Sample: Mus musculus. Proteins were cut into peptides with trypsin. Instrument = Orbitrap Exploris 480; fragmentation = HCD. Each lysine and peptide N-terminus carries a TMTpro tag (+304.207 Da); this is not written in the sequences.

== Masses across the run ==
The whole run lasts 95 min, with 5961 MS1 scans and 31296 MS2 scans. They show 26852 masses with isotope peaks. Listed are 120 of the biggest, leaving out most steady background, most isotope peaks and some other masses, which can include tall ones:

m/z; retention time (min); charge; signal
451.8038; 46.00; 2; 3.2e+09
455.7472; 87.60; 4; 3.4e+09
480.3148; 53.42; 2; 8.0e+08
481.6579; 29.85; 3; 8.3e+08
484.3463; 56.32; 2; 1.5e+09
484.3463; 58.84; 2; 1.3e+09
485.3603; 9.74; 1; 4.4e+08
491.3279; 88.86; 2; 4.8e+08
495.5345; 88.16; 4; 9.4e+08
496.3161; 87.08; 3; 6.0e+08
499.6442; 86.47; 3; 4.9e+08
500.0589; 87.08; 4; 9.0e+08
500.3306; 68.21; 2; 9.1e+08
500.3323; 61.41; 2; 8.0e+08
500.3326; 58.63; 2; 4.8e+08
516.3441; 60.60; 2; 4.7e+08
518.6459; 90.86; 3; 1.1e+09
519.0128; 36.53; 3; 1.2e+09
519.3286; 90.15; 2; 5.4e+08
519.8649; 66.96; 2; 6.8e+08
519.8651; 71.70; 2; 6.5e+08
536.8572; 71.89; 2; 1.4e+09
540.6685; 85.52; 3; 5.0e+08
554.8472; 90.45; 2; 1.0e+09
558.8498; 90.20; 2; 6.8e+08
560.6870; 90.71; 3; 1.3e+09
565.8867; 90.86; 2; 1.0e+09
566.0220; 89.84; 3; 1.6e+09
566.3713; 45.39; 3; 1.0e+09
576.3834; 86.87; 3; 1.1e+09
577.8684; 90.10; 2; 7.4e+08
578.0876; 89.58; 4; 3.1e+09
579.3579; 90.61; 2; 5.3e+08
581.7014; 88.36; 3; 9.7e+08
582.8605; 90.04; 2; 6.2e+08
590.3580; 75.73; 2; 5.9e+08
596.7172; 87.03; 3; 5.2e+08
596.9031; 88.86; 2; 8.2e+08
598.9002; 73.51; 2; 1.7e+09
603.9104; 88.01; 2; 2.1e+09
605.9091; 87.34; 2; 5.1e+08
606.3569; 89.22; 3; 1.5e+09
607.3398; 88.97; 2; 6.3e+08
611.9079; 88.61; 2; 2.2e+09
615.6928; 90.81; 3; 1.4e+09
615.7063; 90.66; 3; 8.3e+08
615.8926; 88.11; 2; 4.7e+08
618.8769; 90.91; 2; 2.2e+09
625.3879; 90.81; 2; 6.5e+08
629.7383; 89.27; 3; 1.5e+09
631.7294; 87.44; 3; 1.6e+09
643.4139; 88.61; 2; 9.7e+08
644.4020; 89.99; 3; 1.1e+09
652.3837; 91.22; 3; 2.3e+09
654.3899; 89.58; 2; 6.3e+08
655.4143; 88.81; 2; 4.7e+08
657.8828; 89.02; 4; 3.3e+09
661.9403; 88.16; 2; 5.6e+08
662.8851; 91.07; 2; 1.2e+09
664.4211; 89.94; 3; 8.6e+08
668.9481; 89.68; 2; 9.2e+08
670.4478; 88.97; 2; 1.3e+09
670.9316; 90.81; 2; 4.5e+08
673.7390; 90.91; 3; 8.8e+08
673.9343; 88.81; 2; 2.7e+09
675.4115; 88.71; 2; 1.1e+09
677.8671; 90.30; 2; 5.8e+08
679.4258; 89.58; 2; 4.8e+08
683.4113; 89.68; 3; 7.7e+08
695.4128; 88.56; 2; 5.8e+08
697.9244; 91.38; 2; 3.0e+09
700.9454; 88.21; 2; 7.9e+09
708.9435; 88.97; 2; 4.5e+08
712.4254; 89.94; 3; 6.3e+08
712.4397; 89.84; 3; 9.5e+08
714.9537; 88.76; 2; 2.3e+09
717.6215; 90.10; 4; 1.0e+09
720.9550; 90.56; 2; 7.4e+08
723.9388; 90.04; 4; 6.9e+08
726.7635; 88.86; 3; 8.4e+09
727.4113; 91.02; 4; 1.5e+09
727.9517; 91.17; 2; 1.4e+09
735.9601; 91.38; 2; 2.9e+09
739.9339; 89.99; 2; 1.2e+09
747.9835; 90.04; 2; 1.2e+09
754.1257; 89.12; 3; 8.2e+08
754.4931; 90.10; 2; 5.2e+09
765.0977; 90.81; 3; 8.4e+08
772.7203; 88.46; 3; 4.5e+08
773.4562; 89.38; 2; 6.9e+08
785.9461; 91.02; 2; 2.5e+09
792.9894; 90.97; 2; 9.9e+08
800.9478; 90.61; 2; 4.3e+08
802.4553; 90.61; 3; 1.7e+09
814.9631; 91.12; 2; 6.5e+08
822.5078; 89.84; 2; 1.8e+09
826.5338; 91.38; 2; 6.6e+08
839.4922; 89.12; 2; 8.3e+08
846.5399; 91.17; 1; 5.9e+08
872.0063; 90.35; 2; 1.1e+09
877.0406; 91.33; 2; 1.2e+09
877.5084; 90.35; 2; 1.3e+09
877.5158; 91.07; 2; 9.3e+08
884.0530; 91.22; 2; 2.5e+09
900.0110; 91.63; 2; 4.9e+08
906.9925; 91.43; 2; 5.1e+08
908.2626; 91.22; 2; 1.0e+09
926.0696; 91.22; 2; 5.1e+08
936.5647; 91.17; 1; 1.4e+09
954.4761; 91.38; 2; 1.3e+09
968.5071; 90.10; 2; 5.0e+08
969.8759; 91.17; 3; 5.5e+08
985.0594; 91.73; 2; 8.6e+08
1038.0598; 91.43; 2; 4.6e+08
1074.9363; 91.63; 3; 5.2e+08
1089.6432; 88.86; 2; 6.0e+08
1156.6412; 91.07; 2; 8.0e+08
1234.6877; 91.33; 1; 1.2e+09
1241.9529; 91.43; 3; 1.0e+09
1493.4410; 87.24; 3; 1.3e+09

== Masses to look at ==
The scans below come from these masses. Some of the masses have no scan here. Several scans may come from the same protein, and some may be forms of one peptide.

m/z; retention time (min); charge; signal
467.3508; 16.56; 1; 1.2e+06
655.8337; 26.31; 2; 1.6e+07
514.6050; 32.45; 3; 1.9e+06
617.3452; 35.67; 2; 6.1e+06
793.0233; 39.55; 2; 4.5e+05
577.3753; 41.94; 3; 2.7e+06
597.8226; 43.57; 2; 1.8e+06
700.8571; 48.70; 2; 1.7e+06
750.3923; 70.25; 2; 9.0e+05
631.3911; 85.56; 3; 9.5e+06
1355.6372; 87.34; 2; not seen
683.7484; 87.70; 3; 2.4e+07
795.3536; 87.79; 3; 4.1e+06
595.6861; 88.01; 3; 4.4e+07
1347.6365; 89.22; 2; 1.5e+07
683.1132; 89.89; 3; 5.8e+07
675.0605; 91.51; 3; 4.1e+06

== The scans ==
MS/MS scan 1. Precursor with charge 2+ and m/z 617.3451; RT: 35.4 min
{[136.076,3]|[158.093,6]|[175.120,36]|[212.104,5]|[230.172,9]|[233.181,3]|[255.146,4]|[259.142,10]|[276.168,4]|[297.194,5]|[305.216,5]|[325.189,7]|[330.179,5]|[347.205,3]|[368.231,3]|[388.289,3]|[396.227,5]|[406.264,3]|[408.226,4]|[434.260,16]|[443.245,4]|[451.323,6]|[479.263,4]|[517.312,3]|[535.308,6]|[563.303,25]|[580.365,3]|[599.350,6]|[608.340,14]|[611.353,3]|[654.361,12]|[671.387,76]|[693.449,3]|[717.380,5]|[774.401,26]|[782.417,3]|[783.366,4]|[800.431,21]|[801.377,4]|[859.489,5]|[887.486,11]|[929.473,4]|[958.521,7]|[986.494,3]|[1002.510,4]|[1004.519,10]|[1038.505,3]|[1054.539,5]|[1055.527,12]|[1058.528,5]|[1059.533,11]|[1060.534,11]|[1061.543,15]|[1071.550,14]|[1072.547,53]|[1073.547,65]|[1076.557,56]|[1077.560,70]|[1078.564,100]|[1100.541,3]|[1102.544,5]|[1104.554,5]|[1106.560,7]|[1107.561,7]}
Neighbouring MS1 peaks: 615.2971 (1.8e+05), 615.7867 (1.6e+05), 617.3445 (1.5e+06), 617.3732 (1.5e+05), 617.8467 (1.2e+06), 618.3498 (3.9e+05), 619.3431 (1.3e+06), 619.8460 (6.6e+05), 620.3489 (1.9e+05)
Top candidate: EEPGGLATR
Probability correct: 0.99
Protein: RasGAP-activating-like protein 1 (Rasal1, Q9Z268)
Annotation: 671.39 is y7; 175.12 is y1; 774.40 is b5; 563.30 is b2; 800.43 is y8; 434.26 is b1; 608.34 is prec-H2O 2+; 654.36 is y7-NH3; 887.49 is b6; 259.14 is y2-NH3; 325.19 is internal PGGL; 958.52 is b7; 158.09 is y1-NH3; 535.31 is a2; 396.23 is internal PGGLA; 330.18 is y3-NH3; 717.38 is b4; 212.10 is internal PGG; 305.22 is whole tag; 859.49 is a6; 276.17 is y2; 782.42 is y8-H2O; 406.26 is a1; 347.21 is y3; 517.31 is y5

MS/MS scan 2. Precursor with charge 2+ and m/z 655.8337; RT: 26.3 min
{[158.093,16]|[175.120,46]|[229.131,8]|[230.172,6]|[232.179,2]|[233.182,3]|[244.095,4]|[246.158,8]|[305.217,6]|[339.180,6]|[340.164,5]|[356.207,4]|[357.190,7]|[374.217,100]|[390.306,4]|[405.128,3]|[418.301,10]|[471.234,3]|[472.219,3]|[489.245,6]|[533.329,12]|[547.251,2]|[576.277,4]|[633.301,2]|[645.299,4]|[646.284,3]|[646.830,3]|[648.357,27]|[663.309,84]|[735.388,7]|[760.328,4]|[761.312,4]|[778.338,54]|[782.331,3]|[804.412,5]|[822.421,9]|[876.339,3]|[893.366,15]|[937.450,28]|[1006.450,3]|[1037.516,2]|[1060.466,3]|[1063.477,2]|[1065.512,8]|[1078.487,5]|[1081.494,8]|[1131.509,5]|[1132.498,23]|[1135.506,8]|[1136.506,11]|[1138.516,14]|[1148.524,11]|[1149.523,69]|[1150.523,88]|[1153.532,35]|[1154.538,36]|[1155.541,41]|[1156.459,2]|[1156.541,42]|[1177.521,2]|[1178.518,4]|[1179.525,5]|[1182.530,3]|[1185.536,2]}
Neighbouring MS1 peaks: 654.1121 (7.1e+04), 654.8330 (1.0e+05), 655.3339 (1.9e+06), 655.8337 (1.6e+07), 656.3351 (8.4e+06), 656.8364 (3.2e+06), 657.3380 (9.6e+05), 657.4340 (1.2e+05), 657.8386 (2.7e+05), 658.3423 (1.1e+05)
Top candidate: LDDSSDQAR
Probability correct: 0.99
Protein: 480-kDa ankyrinG (Ank3, W6PPR4)
Annotation: 374.22 is y3; 663.31 is y6; 778.34 is y7; 175.12 is y1; 937.45 is b6; 648.36 is b3; 158.09 is y1-NH3; 893.37 is y8; 533.33 is b2; 418.30 is b1; 822.42 is b5; 1065.51 is b7; 229.13 is y2-NH3; 246.16 is y2; 735.39 is b4; 357.19 is y3-NH3; 489.25 is y4; 305.22 is whole tag; 804.41 is b5-H2O; 390.31 is a1; 645.30 is y6-H2O; 244.10 is internal DQ; 356.21 is y3-H2O; 761.31 is y7-NH3; 576.28 is y5; 760.33 is y7-H2O; 876.34 is y8-NH3; 646.83 is prec-H2O 2+; 472.22 is y4-NH3; 646.28 is y6-NH3; 471.23 is y4-H2O; 405.13 is internal DDSS; 1037.52 is a7

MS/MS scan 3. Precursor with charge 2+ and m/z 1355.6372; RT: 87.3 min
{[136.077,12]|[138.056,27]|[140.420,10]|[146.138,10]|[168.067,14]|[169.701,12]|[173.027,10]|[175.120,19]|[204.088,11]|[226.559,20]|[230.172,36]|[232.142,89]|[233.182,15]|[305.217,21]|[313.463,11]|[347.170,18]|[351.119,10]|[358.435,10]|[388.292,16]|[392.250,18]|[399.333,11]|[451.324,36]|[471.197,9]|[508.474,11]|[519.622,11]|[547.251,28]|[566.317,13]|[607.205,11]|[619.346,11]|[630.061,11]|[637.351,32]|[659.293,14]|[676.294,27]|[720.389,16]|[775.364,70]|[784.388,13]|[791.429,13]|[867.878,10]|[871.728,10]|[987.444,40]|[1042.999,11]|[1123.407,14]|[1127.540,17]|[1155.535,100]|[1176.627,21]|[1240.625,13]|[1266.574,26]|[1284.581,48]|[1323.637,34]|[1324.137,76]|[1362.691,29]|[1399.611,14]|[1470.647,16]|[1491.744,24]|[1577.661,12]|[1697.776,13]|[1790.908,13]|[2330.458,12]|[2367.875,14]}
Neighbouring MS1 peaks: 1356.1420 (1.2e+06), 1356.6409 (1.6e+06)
Top candidate: SSSAM(ox)ASANLADEPAPDVEAEDGR
Probability correct: 0.99
Protein: Caskin-1 (Caskin1, Q6P9K8)
Annotation: 1155.54 is y11; 232.14 is y2; 1324.14 is prec-CH4SO 2+ iso1; 775.36 is y7; 1284.58 is y12; 987.44 is y9; 1323.64 is prec-CH4SO 2+; 637.35 is b4; 1362.69 is b12-CH4SO; 547.25 is y5; 676.29 is y6; 1266.57 is y12-H2O; 1491.74 is b13-CH4SO; 1176.63 is b10-CH4SO; 305.22 is whole tag; 175.12 is y1; 392.25 is b1; 347.17 is y3; 1127.54 is b9; 1470.65 is y14; 720.39 is b5-CH4SO; 1399.61 is y13; 1240.63 is b10; 1697.78 is y16; 566.32 is b3; 784.39 is b5; 791.43 is b6-CH4SO; 619.35 is b4-H2O

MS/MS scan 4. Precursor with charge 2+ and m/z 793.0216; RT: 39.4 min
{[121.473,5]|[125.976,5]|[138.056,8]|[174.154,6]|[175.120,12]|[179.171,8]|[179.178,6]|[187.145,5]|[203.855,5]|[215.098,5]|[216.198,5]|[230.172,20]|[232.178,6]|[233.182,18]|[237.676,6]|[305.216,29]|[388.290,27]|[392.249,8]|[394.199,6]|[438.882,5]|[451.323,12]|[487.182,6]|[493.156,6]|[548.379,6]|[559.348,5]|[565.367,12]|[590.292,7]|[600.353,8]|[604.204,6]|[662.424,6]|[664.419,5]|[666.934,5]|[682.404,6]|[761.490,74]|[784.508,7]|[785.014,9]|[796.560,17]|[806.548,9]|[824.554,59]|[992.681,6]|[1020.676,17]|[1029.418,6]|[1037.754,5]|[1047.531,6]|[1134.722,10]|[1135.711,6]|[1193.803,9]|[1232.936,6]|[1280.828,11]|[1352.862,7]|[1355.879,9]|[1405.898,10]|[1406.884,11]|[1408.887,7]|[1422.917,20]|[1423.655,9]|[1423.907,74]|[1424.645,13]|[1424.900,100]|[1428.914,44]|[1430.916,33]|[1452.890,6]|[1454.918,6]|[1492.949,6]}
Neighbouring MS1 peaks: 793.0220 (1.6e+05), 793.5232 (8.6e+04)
Top candidate: KSVPGGK
Probability correct: 0.80
Protein: Ras/Rap GTPase-activating protein SynGAP (Syngap1, F6SEU4), if the peptide is right
Annotation: 761.49 is y5; 824.55 is b2; 305.22 is whole tag; 796.56 is a2; 1020.68 is b4; 451.32 is y1; 565.37 is y3; 1134.72 is b6; 785.01 is prec-NH3 2+ iso1; 806.55 is b2-H2O; 784.51 is prec-NH3 2+; 662.42 is y4; 992.68 is a4; 559.35 is b6-NH3 2+

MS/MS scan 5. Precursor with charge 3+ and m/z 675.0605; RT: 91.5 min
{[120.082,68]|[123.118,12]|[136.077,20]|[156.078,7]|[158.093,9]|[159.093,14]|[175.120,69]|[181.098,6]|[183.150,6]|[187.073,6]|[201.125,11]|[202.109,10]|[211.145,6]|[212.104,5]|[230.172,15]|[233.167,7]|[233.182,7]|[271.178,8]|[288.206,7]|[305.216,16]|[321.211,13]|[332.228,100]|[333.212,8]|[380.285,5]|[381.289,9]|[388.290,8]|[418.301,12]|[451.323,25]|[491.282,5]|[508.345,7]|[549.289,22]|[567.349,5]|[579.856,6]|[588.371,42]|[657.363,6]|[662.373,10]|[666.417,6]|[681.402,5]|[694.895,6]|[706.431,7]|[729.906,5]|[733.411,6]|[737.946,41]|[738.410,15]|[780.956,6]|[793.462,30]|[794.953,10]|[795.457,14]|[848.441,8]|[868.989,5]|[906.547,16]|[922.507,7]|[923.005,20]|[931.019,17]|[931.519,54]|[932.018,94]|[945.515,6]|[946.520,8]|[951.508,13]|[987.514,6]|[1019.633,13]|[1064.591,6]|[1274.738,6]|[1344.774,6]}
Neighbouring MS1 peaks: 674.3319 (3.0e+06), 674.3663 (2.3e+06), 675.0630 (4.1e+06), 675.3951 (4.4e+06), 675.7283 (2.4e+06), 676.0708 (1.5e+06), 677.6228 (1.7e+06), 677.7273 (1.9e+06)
Top candidate: EDIADRLISASLFLR
Probability correct: 0.99
Protein: Ras/Rap GTPase-activating protein SynGAP (Syngap1, F6SEU4)
Annotation: 175.12 is y1; 120.08 is imm. F; 588.37 is y10 2+; 737.95 is y13 2+; 793.46 is y7; 549.29 is b2; 305.22 is whole tag; 906.55 is y8; 738.41 is b11 2+; 795.46 is y14 2+; 1019.63 is y9; 201.13 is internal IS; 794.95 is b12 2+; 662.37 is b3; 158.09 is y1-NH3; 848.44 is b5; 271.18 is y2-NH3; 706.43 is y6; 288.21 is y2; 1344.77 is y12-NH3; 987.51 is b6-NH3; 733.41 is b4; 579.86 is y10-NH3 2+; 187.07 is internal AD; 694.90 is b10 2+; 681.40 is y12 2+

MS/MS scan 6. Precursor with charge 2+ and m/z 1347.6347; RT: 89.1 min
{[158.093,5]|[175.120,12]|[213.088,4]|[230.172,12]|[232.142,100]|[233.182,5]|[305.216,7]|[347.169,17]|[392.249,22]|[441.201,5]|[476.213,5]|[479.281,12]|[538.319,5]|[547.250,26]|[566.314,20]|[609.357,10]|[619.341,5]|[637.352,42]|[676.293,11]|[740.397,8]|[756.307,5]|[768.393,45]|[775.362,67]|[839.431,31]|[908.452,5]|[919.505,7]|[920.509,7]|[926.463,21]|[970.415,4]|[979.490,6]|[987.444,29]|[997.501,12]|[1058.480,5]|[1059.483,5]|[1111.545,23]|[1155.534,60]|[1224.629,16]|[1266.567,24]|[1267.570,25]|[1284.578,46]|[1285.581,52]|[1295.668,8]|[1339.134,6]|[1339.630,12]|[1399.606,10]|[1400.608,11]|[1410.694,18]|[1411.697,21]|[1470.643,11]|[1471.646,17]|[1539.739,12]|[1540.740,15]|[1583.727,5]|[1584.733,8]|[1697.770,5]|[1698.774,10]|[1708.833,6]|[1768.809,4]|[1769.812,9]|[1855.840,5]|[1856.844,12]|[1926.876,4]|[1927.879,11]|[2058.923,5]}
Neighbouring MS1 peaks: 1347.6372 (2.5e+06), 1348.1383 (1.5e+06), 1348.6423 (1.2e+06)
Against scan 3, this peptide measures about 16.00 Da lighter. Shared peaks include scan 3's y6, y7, y9, y11, y12, y13, y14 and y16. Shifted by that mass: scan 3's b5 to 768.39, b9 to 1111.55, b10 to 1224.63.
Top candidate: SSSAMASANLADEPAPDVEAEDGR
Probability correct: 0.99
Protein: Caskin-1 (Caskin1, Q6P9K8)
Annotation: 232.14 is y2; 775.36 is y7; 1155.53 is y11; 1285.58 is y12 iso1; 1284.58 is y12; 768.39 is b5; 637.35 is b4; 839.43 is b6; 987.44 is y9; 547.25 is y5; 1267.57 is y12-H2O iso1; 1266.57 is y12-H2O; 1111.55 is b9; 392.25 is b1; 1411.70 is b12 iso1; 926.46 is b7; 566.31 is b3; 1410.69 is b12; 347.17 is y3; 1471.65 is y14 iso1; 1224.63 is b10; 1540.74 is b13 iso1; 479.28 is b2; 997.50 is b8; 1339.63 is prec-NH3 2+ iso1; 1539.74 is b13; 175.12 is y1; 1470.64 is y14; 1400.61 is y13 iso1; 676.29 is y6; 609.36 is a4; 1698.77 is y16 iso1; 1399.61 is y13; 1584.73 is y15 iso1; 1295.67 is b11; 740.40 is a5; 305.22 is whole tag; 1339.13 is prec-NH3 2+; 979.49 is b8-H2O; 1059.48 is y10 iso1; 1583.73 is y15; 1058.48 is y10; 619.34 is b4-H2O; 1697.77 is y16; 476.21 is y4; 158.09 is y1-NH3; 538.32 is a3; 908.45 is b7-H2O; 1855.84 is y18; 441.20 is internal PDVE; 970.42 is y9-NH3; 213.09 is internal PD; 1768.81 is y17; 1926.88 is y19

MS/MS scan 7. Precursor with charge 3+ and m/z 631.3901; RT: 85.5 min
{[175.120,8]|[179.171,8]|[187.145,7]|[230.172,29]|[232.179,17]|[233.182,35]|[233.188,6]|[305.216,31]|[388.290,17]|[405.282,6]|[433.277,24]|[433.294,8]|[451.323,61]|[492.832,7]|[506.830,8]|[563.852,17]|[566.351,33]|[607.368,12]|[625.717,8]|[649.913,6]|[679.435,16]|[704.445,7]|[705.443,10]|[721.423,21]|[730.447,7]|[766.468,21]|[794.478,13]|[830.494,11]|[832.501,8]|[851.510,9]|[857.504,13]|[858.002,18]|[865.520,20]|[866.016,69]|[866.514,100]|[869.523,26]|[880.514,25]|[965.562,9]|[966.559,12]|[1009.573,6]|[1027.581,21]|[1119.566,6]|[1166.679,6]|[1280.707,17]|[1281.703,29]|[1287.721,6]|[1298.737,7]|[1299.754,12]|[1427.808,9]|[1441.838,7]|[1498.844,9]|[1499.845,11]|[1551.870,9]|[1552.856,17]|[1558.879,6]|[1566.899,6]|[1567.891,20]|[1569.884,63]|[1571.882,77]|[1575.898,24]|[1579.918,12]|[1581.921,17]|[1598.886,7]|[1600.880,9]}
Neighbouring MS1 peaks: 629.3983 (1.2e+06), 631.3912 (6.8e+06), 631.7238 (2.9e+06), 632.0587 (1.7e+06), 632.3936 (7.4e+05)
Top candidate: QKFNSLDK
Probability correct: 0.99
Protein: Intersectin-2 (Itsn2, Q9Z0R6)
Annotation: 451.32 is y1; 566.35 is y2; 305.22 is whole tag; 880.51 is y5; 433.28 is b1; 721.42 is b7 2+; 1027.58 is y6; 766.47 is y4; 563.85 is b4 2+; 679.44 is y3; 607.37 is b5 2+; 506.83 is b3 2+; 433.29 is b2 2+; 625.72 is prec-NH3 3+; 730.45 is y7 2+; 1441.84 is b7; 1009.57 is y6-H2O; 405.28 is a1

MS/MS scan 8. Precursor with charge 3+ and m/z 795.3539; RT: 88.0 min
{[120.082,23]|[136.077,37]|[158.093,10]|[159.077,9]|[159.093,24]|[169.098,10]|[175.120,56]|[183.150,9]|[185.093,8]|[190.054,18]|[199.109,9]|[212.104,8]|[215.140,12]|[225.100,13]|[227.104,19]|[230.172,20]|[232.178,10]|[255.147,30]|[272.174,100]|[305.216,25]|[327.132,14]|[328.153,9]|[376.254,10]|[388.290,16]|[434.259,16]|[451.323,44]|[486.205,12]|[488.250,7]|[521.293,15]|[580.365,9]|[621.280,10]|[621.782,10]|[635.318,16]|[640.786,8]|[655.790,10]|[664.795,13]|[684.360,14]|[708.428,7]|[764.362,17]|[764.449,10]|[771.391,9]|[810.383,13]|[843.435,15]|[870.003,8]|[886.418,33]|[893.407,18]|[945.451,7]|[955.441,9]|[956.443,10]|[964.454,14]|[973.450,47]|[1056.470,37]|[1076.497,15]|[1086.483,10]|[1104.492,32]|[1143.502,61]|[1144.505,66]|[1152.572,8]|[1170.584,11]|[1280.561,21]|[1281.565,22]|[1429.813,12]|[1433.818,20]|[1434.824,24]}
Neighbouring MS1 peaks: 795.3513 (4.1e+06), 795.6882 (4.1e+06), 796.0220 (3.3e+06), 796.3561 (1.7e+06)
Top candidate: ESYSDSMHSYEEFSEPR
Probability correct: 0.99
Protein: Protein unc-13 homolog A (Unc13a, Q4KUS2)
Annotation: 272.17 is y2; 1144.51 is y9 iso1; 1143.50 is y9; 175.12 is y1; 973.45 is b6; 1056.47 is y8; 136.08 is imm. Y; 886.42 is b5; 1104.49 is b7; 255.15 is y2-NH3; 305.22 is whole tag; 120.08 is imm. F; 1281.57 is y10 iso1; 1280.56 is y10; 227.10 is internal EP; 893.41 is y7; 764.36 is y6; 635.32 is y5; 434.26 is b1; 1076.50 is a7; 521.29 is b2; 684.36 is b3; 225.10 is internal HS; 664.80 is b9 2+; 655.79 is b9-H2O 2+; 1086.48 is b7-H2O; 621.78 is b8 2+ iso1; 621.28 is b8 2+; 956.44 is b6-H2O iso1; 158.09 is y1-NH3; 771.39 is b4; 199.11 is internal EP-CO; 955.44 is b6-H2O; 640.79 is y10 2+; 488.25 is y4; 945.45 is a6

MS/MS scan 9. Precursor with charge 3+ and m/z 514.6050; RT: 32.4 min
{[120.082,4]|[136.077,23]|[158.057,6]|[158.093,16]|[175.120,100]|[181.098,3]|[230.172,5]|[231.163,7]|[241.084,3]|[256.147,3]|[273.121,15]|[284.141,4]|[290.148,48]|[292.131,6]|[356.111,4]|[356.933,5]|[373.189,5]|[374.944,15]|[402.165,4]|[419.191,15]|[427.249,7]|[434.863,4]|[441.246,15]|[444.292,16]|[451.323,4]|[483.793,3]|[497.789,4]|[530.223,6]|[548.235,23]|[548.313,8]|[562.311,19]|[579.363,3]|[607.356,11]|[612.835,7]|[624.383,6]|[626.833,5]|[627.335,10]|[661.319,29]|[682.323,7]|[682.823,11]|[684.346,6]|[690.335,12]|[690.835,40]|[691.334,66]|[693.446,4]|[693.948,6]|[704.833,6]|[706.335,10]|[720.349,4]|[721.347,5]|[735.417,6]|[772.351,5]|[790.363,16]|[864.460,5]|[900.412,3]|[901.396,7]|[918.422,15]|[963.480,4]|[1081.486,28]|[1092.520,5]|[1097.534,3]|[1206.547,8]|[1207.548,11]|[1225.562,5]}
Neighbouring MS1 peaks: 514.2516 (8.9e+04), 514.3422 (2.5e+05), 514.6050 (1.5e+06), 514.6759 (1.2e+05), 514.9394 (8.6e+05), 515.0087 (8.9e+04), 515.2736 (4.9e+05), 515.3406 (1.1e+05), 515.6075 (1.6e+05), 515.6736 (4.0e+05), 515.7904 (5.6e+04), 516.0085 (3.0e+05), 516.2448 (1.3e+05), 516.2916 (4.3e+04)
Top candidate: RYQEIEEDR
Probability correct: 0.99
Protein: Coiled-coil domain-containing protein 9 (Ccdc9, Q8VC31) (or a close relative)
Annotation: 175.12 is y1; 290.15 is y2; 661.32 is y5; 1081.49 is y8; 136.08 is imm. Y; 548.24 is y4; 562.31 is b6 2+; 158.09 is y1-NH3; 790.36 is y6; 441.25 is b4 2+; 918.42 is y7; 273.12 is y2-NH3; 419.19 is y3; 607.36 is b2-NH3; 901.40 is y7-NH3; 231.16 is b1 2+; 735.42 is b3-NH3; 624.38 is b2; 530.22 is y4-H2O; 684.35 is b8 2+; 292.13 is internal YQ; 772.35 is y6-H2O; 864.46 is b4-NH3; 626.83 is b7 2+; 497.79 is b5 2+; 402.17 is y3-NH3; 900.41 is y7-H2O

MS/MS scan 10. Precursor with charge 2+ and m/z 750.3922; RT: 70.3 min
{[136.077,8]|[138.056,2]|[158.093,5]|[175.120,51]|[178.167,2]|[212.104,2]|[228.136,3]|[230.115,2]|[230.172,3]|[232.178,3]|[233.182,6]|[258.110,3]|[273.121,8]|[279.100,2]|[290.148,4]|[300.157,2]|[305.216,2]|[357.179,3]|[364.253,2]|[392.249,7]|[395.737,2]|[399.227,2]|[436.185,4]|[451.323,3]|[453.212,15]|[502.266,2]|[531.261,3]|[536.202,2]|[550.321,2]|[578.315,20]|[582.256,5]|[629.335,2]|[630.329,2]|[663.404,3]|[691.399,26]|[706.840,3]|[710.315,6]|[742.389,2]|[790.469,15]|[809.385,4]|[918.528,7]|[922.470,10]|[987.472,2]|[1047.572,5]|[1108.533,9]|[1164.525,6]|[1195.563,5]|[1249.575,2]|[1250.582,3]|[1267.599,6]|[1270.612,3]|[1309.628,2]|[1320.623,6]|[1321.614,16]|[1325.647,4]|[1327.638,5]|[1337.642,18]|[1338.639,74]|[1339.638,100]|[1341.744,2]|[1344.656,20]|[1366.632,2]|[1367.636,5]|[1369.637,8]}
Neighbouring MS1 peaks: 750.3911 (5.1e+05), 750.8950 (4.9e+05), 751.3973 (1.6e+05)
Top candidate: SGEIVQEYDR
Probability correct: 0.99
Protein: Pre-mRNA-processing factor 17 (Cdc40, Q9DC48)
Annotation: 175.12 is y1; 691.40 is b4; 578.32 is b3; 790.47 is b5; 453.21 is y3; 922.47 is y7; 1108.53 is y9; 136.08 is imm. Y; 273.12 is y2-NH3; 392.25 is b1; 918.53 is b6; 710.32 is y5; 1047.57 is b7; 158.09 is y1-NH3; 582.26 is y4; 290.15 is y2; 809.39 is y6; 436.19 is y3-NH3; 663.40 is a4; 357.18 is internal VQE; 550.32 is a3; 300.16 is internal GEI; 536.20 is internal QEYD; 364.25 is a1; 305.22 is whole tag; 399.23 is internal GEIV

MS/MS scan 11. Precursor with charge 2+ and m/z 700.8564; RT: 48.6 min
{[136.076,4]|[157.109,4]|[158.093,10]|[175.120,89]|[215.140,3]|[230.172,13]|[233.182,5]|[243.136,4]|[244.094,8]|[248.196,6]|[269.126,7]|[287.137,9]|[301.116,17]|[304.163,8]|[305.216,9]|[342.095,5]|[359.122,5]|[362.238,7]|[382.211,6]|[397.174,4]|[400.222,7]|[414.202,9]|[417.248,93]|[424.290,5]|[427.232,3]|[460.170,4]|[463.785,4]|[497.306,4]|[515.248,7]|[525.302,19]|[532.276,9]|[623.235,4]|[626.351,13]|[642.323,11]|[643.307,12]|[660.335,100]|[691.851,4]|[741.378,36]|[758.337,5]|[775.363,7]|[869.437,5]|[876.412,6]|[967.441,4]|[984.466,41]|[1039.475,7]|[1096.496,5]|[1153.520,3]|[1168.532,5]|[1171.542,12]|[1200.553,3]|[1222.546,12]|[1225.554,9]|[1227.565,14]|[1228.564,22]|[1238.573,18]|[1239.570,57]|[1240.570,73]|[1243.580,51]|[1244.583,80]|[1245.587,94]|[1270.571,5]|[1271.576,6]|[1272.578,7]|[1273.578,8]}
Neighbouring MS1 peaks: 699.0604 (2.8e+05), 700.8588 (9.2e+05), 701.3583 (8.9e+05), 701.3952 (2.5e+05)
Top candidate: GYTDQDLER
Probability correct: 0.99
Protein: ATP-binding cassette sub-family D member 2 (Abcd2, Q61285)
Annotation: 660.34 is y5; 417.25 is y3; 175.12 is y1; 984.47 is b6; 741.38 is b4; 525.30 is b2; 626.35 is b3; 643.31 is y5-NH3; 642.32 is y5-H2O; 158.09 is y1-NH3; 532.28 is y4; 305.22 is whole tag; 287.14 is y2-NH3; 244.09 is internal DQ; 304.16 is y2; 775.36 is y6; 515.25 is y4-NH3; 400.22 is y3-NH3; 362.24 is b1; 1039.48 is y8; 876.41 is y7; 758.34 is y6-NH3; 869.44 is b5; 359.12 is internal DQD; 691.85 is prec-H2O 2+; 460.17 is internal TDQD; 136.08 is imm. Y; 497.31 is a2; 967.44 is b6-NH3; 157.11 is y1-H2O; 243.14 is internal LE; 215.14 is internal LE-CO

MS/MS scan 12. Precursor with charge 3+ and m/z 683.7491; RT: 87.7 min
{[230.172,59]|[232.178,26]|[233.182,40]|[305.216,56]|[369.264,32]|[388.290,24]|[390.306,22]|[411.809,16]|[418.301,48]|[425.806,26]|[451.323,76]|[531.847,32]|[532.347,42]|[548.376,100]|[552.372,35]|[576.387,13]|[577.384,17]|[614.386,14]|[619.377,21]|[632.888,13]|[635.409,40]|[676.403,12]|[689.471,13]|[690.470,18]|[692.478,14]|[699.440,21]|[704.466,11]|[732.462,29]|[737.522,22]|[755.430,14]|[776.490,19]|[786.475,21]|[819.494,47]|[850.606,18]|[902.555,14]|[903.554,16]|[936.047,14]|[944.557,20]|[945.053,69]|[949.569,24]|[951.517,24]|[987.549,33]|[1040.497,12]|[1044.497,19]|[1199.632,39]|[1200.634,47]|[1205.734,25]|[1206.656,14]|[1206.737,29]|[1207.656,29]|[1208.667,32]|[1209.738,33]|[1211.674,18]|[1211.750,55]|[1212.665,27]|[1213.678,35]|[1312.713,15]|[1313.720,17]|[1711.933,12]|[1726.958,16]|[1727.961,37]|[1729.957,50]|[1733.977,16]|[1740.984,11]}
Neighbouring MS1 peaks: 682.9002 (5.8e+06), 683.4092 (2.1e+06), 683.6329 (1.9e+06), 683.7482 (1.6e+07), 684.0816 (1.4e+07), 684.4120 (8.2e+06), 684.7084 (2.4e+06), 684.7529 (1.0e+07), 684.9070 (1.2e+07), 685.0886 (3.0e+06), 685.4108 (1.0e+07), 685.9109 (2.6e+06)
Top candidate: KLPDSNSFTK
Probability correct: 0.99
Protein: 480-kDa ankyrinG (Ank3, W6PPR4)
Annotation: 451.32 is y1; 305.22 is whole tag; 1200.63 is y8 iso1; 532.35 is b4 2+ iso1; 1199.63 is y8; 552.37 is y2; 987.55 is y6; 531.85 is b4 2+; 369.26 is b1 2+; 425.81 is b2 2+; 737.52 is b1; 699.44 is y3; 786.48 is y4; 850.61 is b2; 1313.72 is y9 iso1; 1312.71 is y9

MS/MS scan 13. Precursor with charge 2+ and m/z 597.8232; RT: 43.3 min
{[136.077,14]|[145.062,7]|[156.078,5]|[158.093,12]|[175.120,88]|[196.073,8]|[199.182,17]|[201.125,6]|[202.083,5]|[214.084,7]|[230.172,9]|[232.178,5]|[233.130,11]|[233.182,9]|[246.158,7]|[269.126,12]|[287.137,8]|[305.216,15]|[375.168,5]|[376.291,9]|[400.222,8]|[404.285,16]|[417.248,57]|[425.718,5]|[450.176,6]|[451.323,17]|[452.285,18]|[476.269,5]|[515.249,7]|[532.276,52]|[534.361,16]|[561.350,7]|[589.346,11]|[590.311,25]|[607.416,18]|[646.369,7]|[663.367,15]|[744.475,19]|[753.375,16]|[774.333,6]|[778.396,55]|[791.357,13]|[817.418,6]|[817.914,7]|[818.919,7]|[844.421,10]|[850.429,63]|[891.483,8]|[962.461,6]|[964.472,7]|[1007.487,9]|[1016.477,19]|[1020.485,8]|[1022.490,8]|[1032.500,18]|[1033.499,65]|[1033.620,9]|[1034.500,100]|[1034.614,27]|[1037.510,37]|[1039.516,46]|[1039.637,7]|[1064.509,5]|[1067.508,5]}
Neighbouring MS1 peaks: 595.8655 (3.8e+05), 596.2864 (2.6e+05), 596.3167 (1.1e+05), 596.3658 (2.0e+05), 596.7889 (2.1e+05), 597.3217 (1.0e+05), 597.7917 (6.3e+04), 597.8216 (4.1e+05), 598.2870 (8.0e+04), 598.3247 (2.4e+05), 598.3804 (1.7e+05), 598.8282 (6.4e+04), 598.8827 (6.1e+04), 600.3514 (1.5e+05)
Top candidate: VGSDDLER
Probability correct: 0.95
Protein: PH and SEC7 domain-containing protein 2 (Psd2, Q6P1I6)
Annotation: 175.12 is y1; 417.25 is y3; 778.40 is b5; 532.28 is y4; 404.29 is b1; 663.37 is b4; 305.22 is whole tag; 791.36 is y7; 158.09 is y1-NH3; 376.29 is a1; 400.22 is y3-NH3; 891.48 is b6; 287.14 is y2-NH3; 515.25 is y4-NH3; 774.33 is y7-NH3

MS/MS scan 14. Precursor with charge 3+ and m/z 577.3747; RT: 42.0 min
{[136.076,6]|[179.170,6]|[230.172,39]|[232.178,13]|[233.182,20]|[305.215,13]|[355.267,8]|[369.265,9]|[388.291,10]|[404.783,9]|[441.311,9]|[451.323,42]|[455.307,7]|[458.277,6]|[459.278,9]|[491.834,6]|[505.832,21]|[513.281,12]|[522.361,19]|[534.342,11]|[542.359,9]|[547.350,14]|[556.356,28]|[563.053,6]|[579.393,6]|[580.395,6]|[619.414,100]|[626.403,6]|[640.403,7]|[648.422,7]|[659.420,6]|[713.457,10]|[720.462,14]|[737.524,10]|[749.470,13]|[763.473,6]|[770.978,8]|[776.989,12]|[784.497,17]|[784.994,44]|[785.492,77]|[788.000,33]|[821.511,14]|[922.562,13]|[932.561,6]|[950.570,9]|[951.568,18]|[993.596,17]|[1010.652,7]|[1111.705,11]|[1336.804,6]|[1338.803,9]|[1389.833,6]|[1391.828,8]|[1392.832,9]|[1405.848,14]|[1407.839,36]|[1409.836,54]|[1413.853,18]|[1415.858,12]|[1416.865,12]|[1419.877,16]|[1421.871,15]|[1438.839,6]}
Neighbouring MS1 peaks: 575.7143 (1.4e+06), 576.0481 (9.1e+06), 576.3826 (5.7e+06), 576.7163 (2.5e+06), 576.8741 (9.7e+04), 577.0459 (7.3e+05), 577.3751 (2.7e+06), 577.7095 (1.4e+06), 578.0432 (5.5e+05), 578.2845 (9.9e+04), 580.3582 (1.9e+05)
Top candidate: KATTTPAK
Probability correct: 0.99
Protein: Nucleolin (Ncl, P09405)
Annotation: 619.41 is y3; 451.32 is y1; 556.36 is b5 2+; 505.83 is b4 2+; 522.36 is y2; 993.60 is y7; 720.46 is y4; 547.35 is b5-H2O 2+; 821.51 is y5; 305.22 is whole tag; 922.56 is y6; 1111.71 is b5; 737.52 is b1; 404.78 is b2 2+; 369.27 is b1 2+; 640.40 is b7 2+; 455.31 is b3 2+; 1010.65 is b4

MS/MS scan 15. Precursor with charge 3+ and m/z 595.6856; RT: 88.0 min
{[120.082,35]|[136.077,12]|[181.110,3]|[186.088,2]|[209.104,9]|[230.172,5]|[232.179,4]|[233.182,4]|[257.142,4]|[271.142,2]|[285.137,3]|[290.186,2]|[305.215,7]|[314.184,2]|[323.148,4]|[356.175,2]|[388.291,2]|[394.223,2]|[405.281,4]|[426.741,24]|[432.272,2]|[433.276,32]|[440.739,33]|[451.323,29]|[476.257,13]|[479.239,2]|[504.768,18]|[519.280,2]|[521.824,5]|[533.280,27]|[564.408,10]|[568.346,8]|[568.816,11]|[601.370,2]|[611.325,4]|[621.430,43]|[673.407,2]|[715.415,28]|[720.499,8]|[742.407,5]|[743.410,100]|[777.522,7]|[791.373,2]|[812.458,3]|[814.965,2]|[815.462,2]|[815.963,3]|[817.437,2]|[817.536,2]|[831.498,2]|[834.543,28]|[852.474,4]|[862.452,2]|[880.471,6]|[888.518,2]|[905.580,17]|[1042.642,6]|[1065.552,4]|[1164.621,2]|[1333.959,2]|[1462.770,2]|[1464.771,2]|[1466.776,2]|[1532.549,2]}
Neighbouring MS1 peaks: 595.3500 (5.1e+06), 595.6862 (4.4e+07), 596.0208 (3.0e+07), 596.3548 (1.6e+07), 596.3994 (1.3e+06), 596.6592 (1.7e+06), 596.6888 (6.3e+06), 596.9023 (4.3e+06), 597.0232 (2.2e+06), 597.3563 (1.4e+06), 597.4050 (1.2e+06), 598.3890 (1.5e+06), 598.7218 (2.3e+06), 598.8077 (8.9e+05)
Top candidate: QYFHAGGVGLK
Probability correct: 0.99
Protein: Protein unc-13 homolog A (Unc13a, Q4KUS2)
Annotation: 743.41 is b3; 621.43 is y3; 120.08 is imm. F; 440.74 is b4 2+; 433.28 is b1; 451.32 is y1; 715.42 is a3; 834.54 is y6; 533.28 is b7 2+; 504.77 is b6 2+; 905.58 is y7; 476.26 is b5 2+; 136.08 is imm. Y; 564.41 is y2; 209.10 is internal HA; 568.35 is a2; 720.50 is y4; 777.52 is y5; 305.22 is whole tag; 1042.64 is y8; 880.47 is b4; 521.82 is y8 2+; 611.33 is b9 2+; 1065.55 is b7; 257.14 is internal FH-CO; 852.47 is a4; 405.28 is a1; 323.15 is internal HAGG; 181.11 is internal HA-CO; 285.14 is internal FH; 1164.62 is b8; 271.14 is internal GGVG; 186.09 is internal AGG; 356.18 is internal FHA; 862.45 is b4-H2O

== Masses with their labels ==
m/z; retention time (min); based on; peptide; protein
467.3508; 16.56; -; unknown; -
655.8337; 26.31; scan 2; LDDSSDQAR; Ank3
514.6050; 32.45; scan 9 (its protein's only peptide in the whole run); RYQEIEEDR; Ccdc9 (or a close relative) (rests on one peptide)
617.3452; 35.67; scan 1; EEPGGLATR; Rasal1
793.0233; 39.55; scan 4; KSVPGGK (uncertain); Syngap1, if the peptide is right
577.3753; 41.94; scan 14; KATTTPAK; Ncl
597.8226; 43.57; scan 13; VGSDDLER; Psd2
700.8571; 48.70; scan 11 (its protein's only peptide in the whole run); GYTDQDLER; Abcd2 (rests on one peptide)
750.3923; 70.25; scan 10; SGEIVQEYDR; Cdc40
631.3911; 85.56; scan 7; QKFNSLDK; Itsn2
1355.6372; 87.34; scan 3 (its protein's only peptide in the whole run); SSSAM(ox)ASANLADEPAPDVEAEDGR; Caskin1 (rests on one peptide)
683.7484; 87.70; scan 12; KLPDSNSFTK; Ank3
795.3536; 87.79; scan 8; ESYSDSMHSYEEFSEPR; Unc13a
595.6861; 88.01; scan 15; QYFHAGGVGLK; Unc13a
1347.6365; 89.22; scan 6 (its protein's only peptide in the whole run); SSSAMASANLADEPAPDVEAEDGR; Caskin1 (rests on one peptide)
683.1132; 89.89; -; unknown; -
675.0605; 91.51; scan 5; EDIADRLISASLFLR; Syngap1

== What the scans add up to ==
- Scans 2 and 12: 2 peptides of 480-kDa ankyrinG (Ank3, W6PPR4). These scans cover residues 1837-1846 and 4181-4189 of its 4332 residues.
- Scans 8 and 15: 2 peptides of Protein unc-13 homolog A (Unc13a, Q4KUS2). These scans cover residues 236-252 and 1480-1490 of its 1712 residues.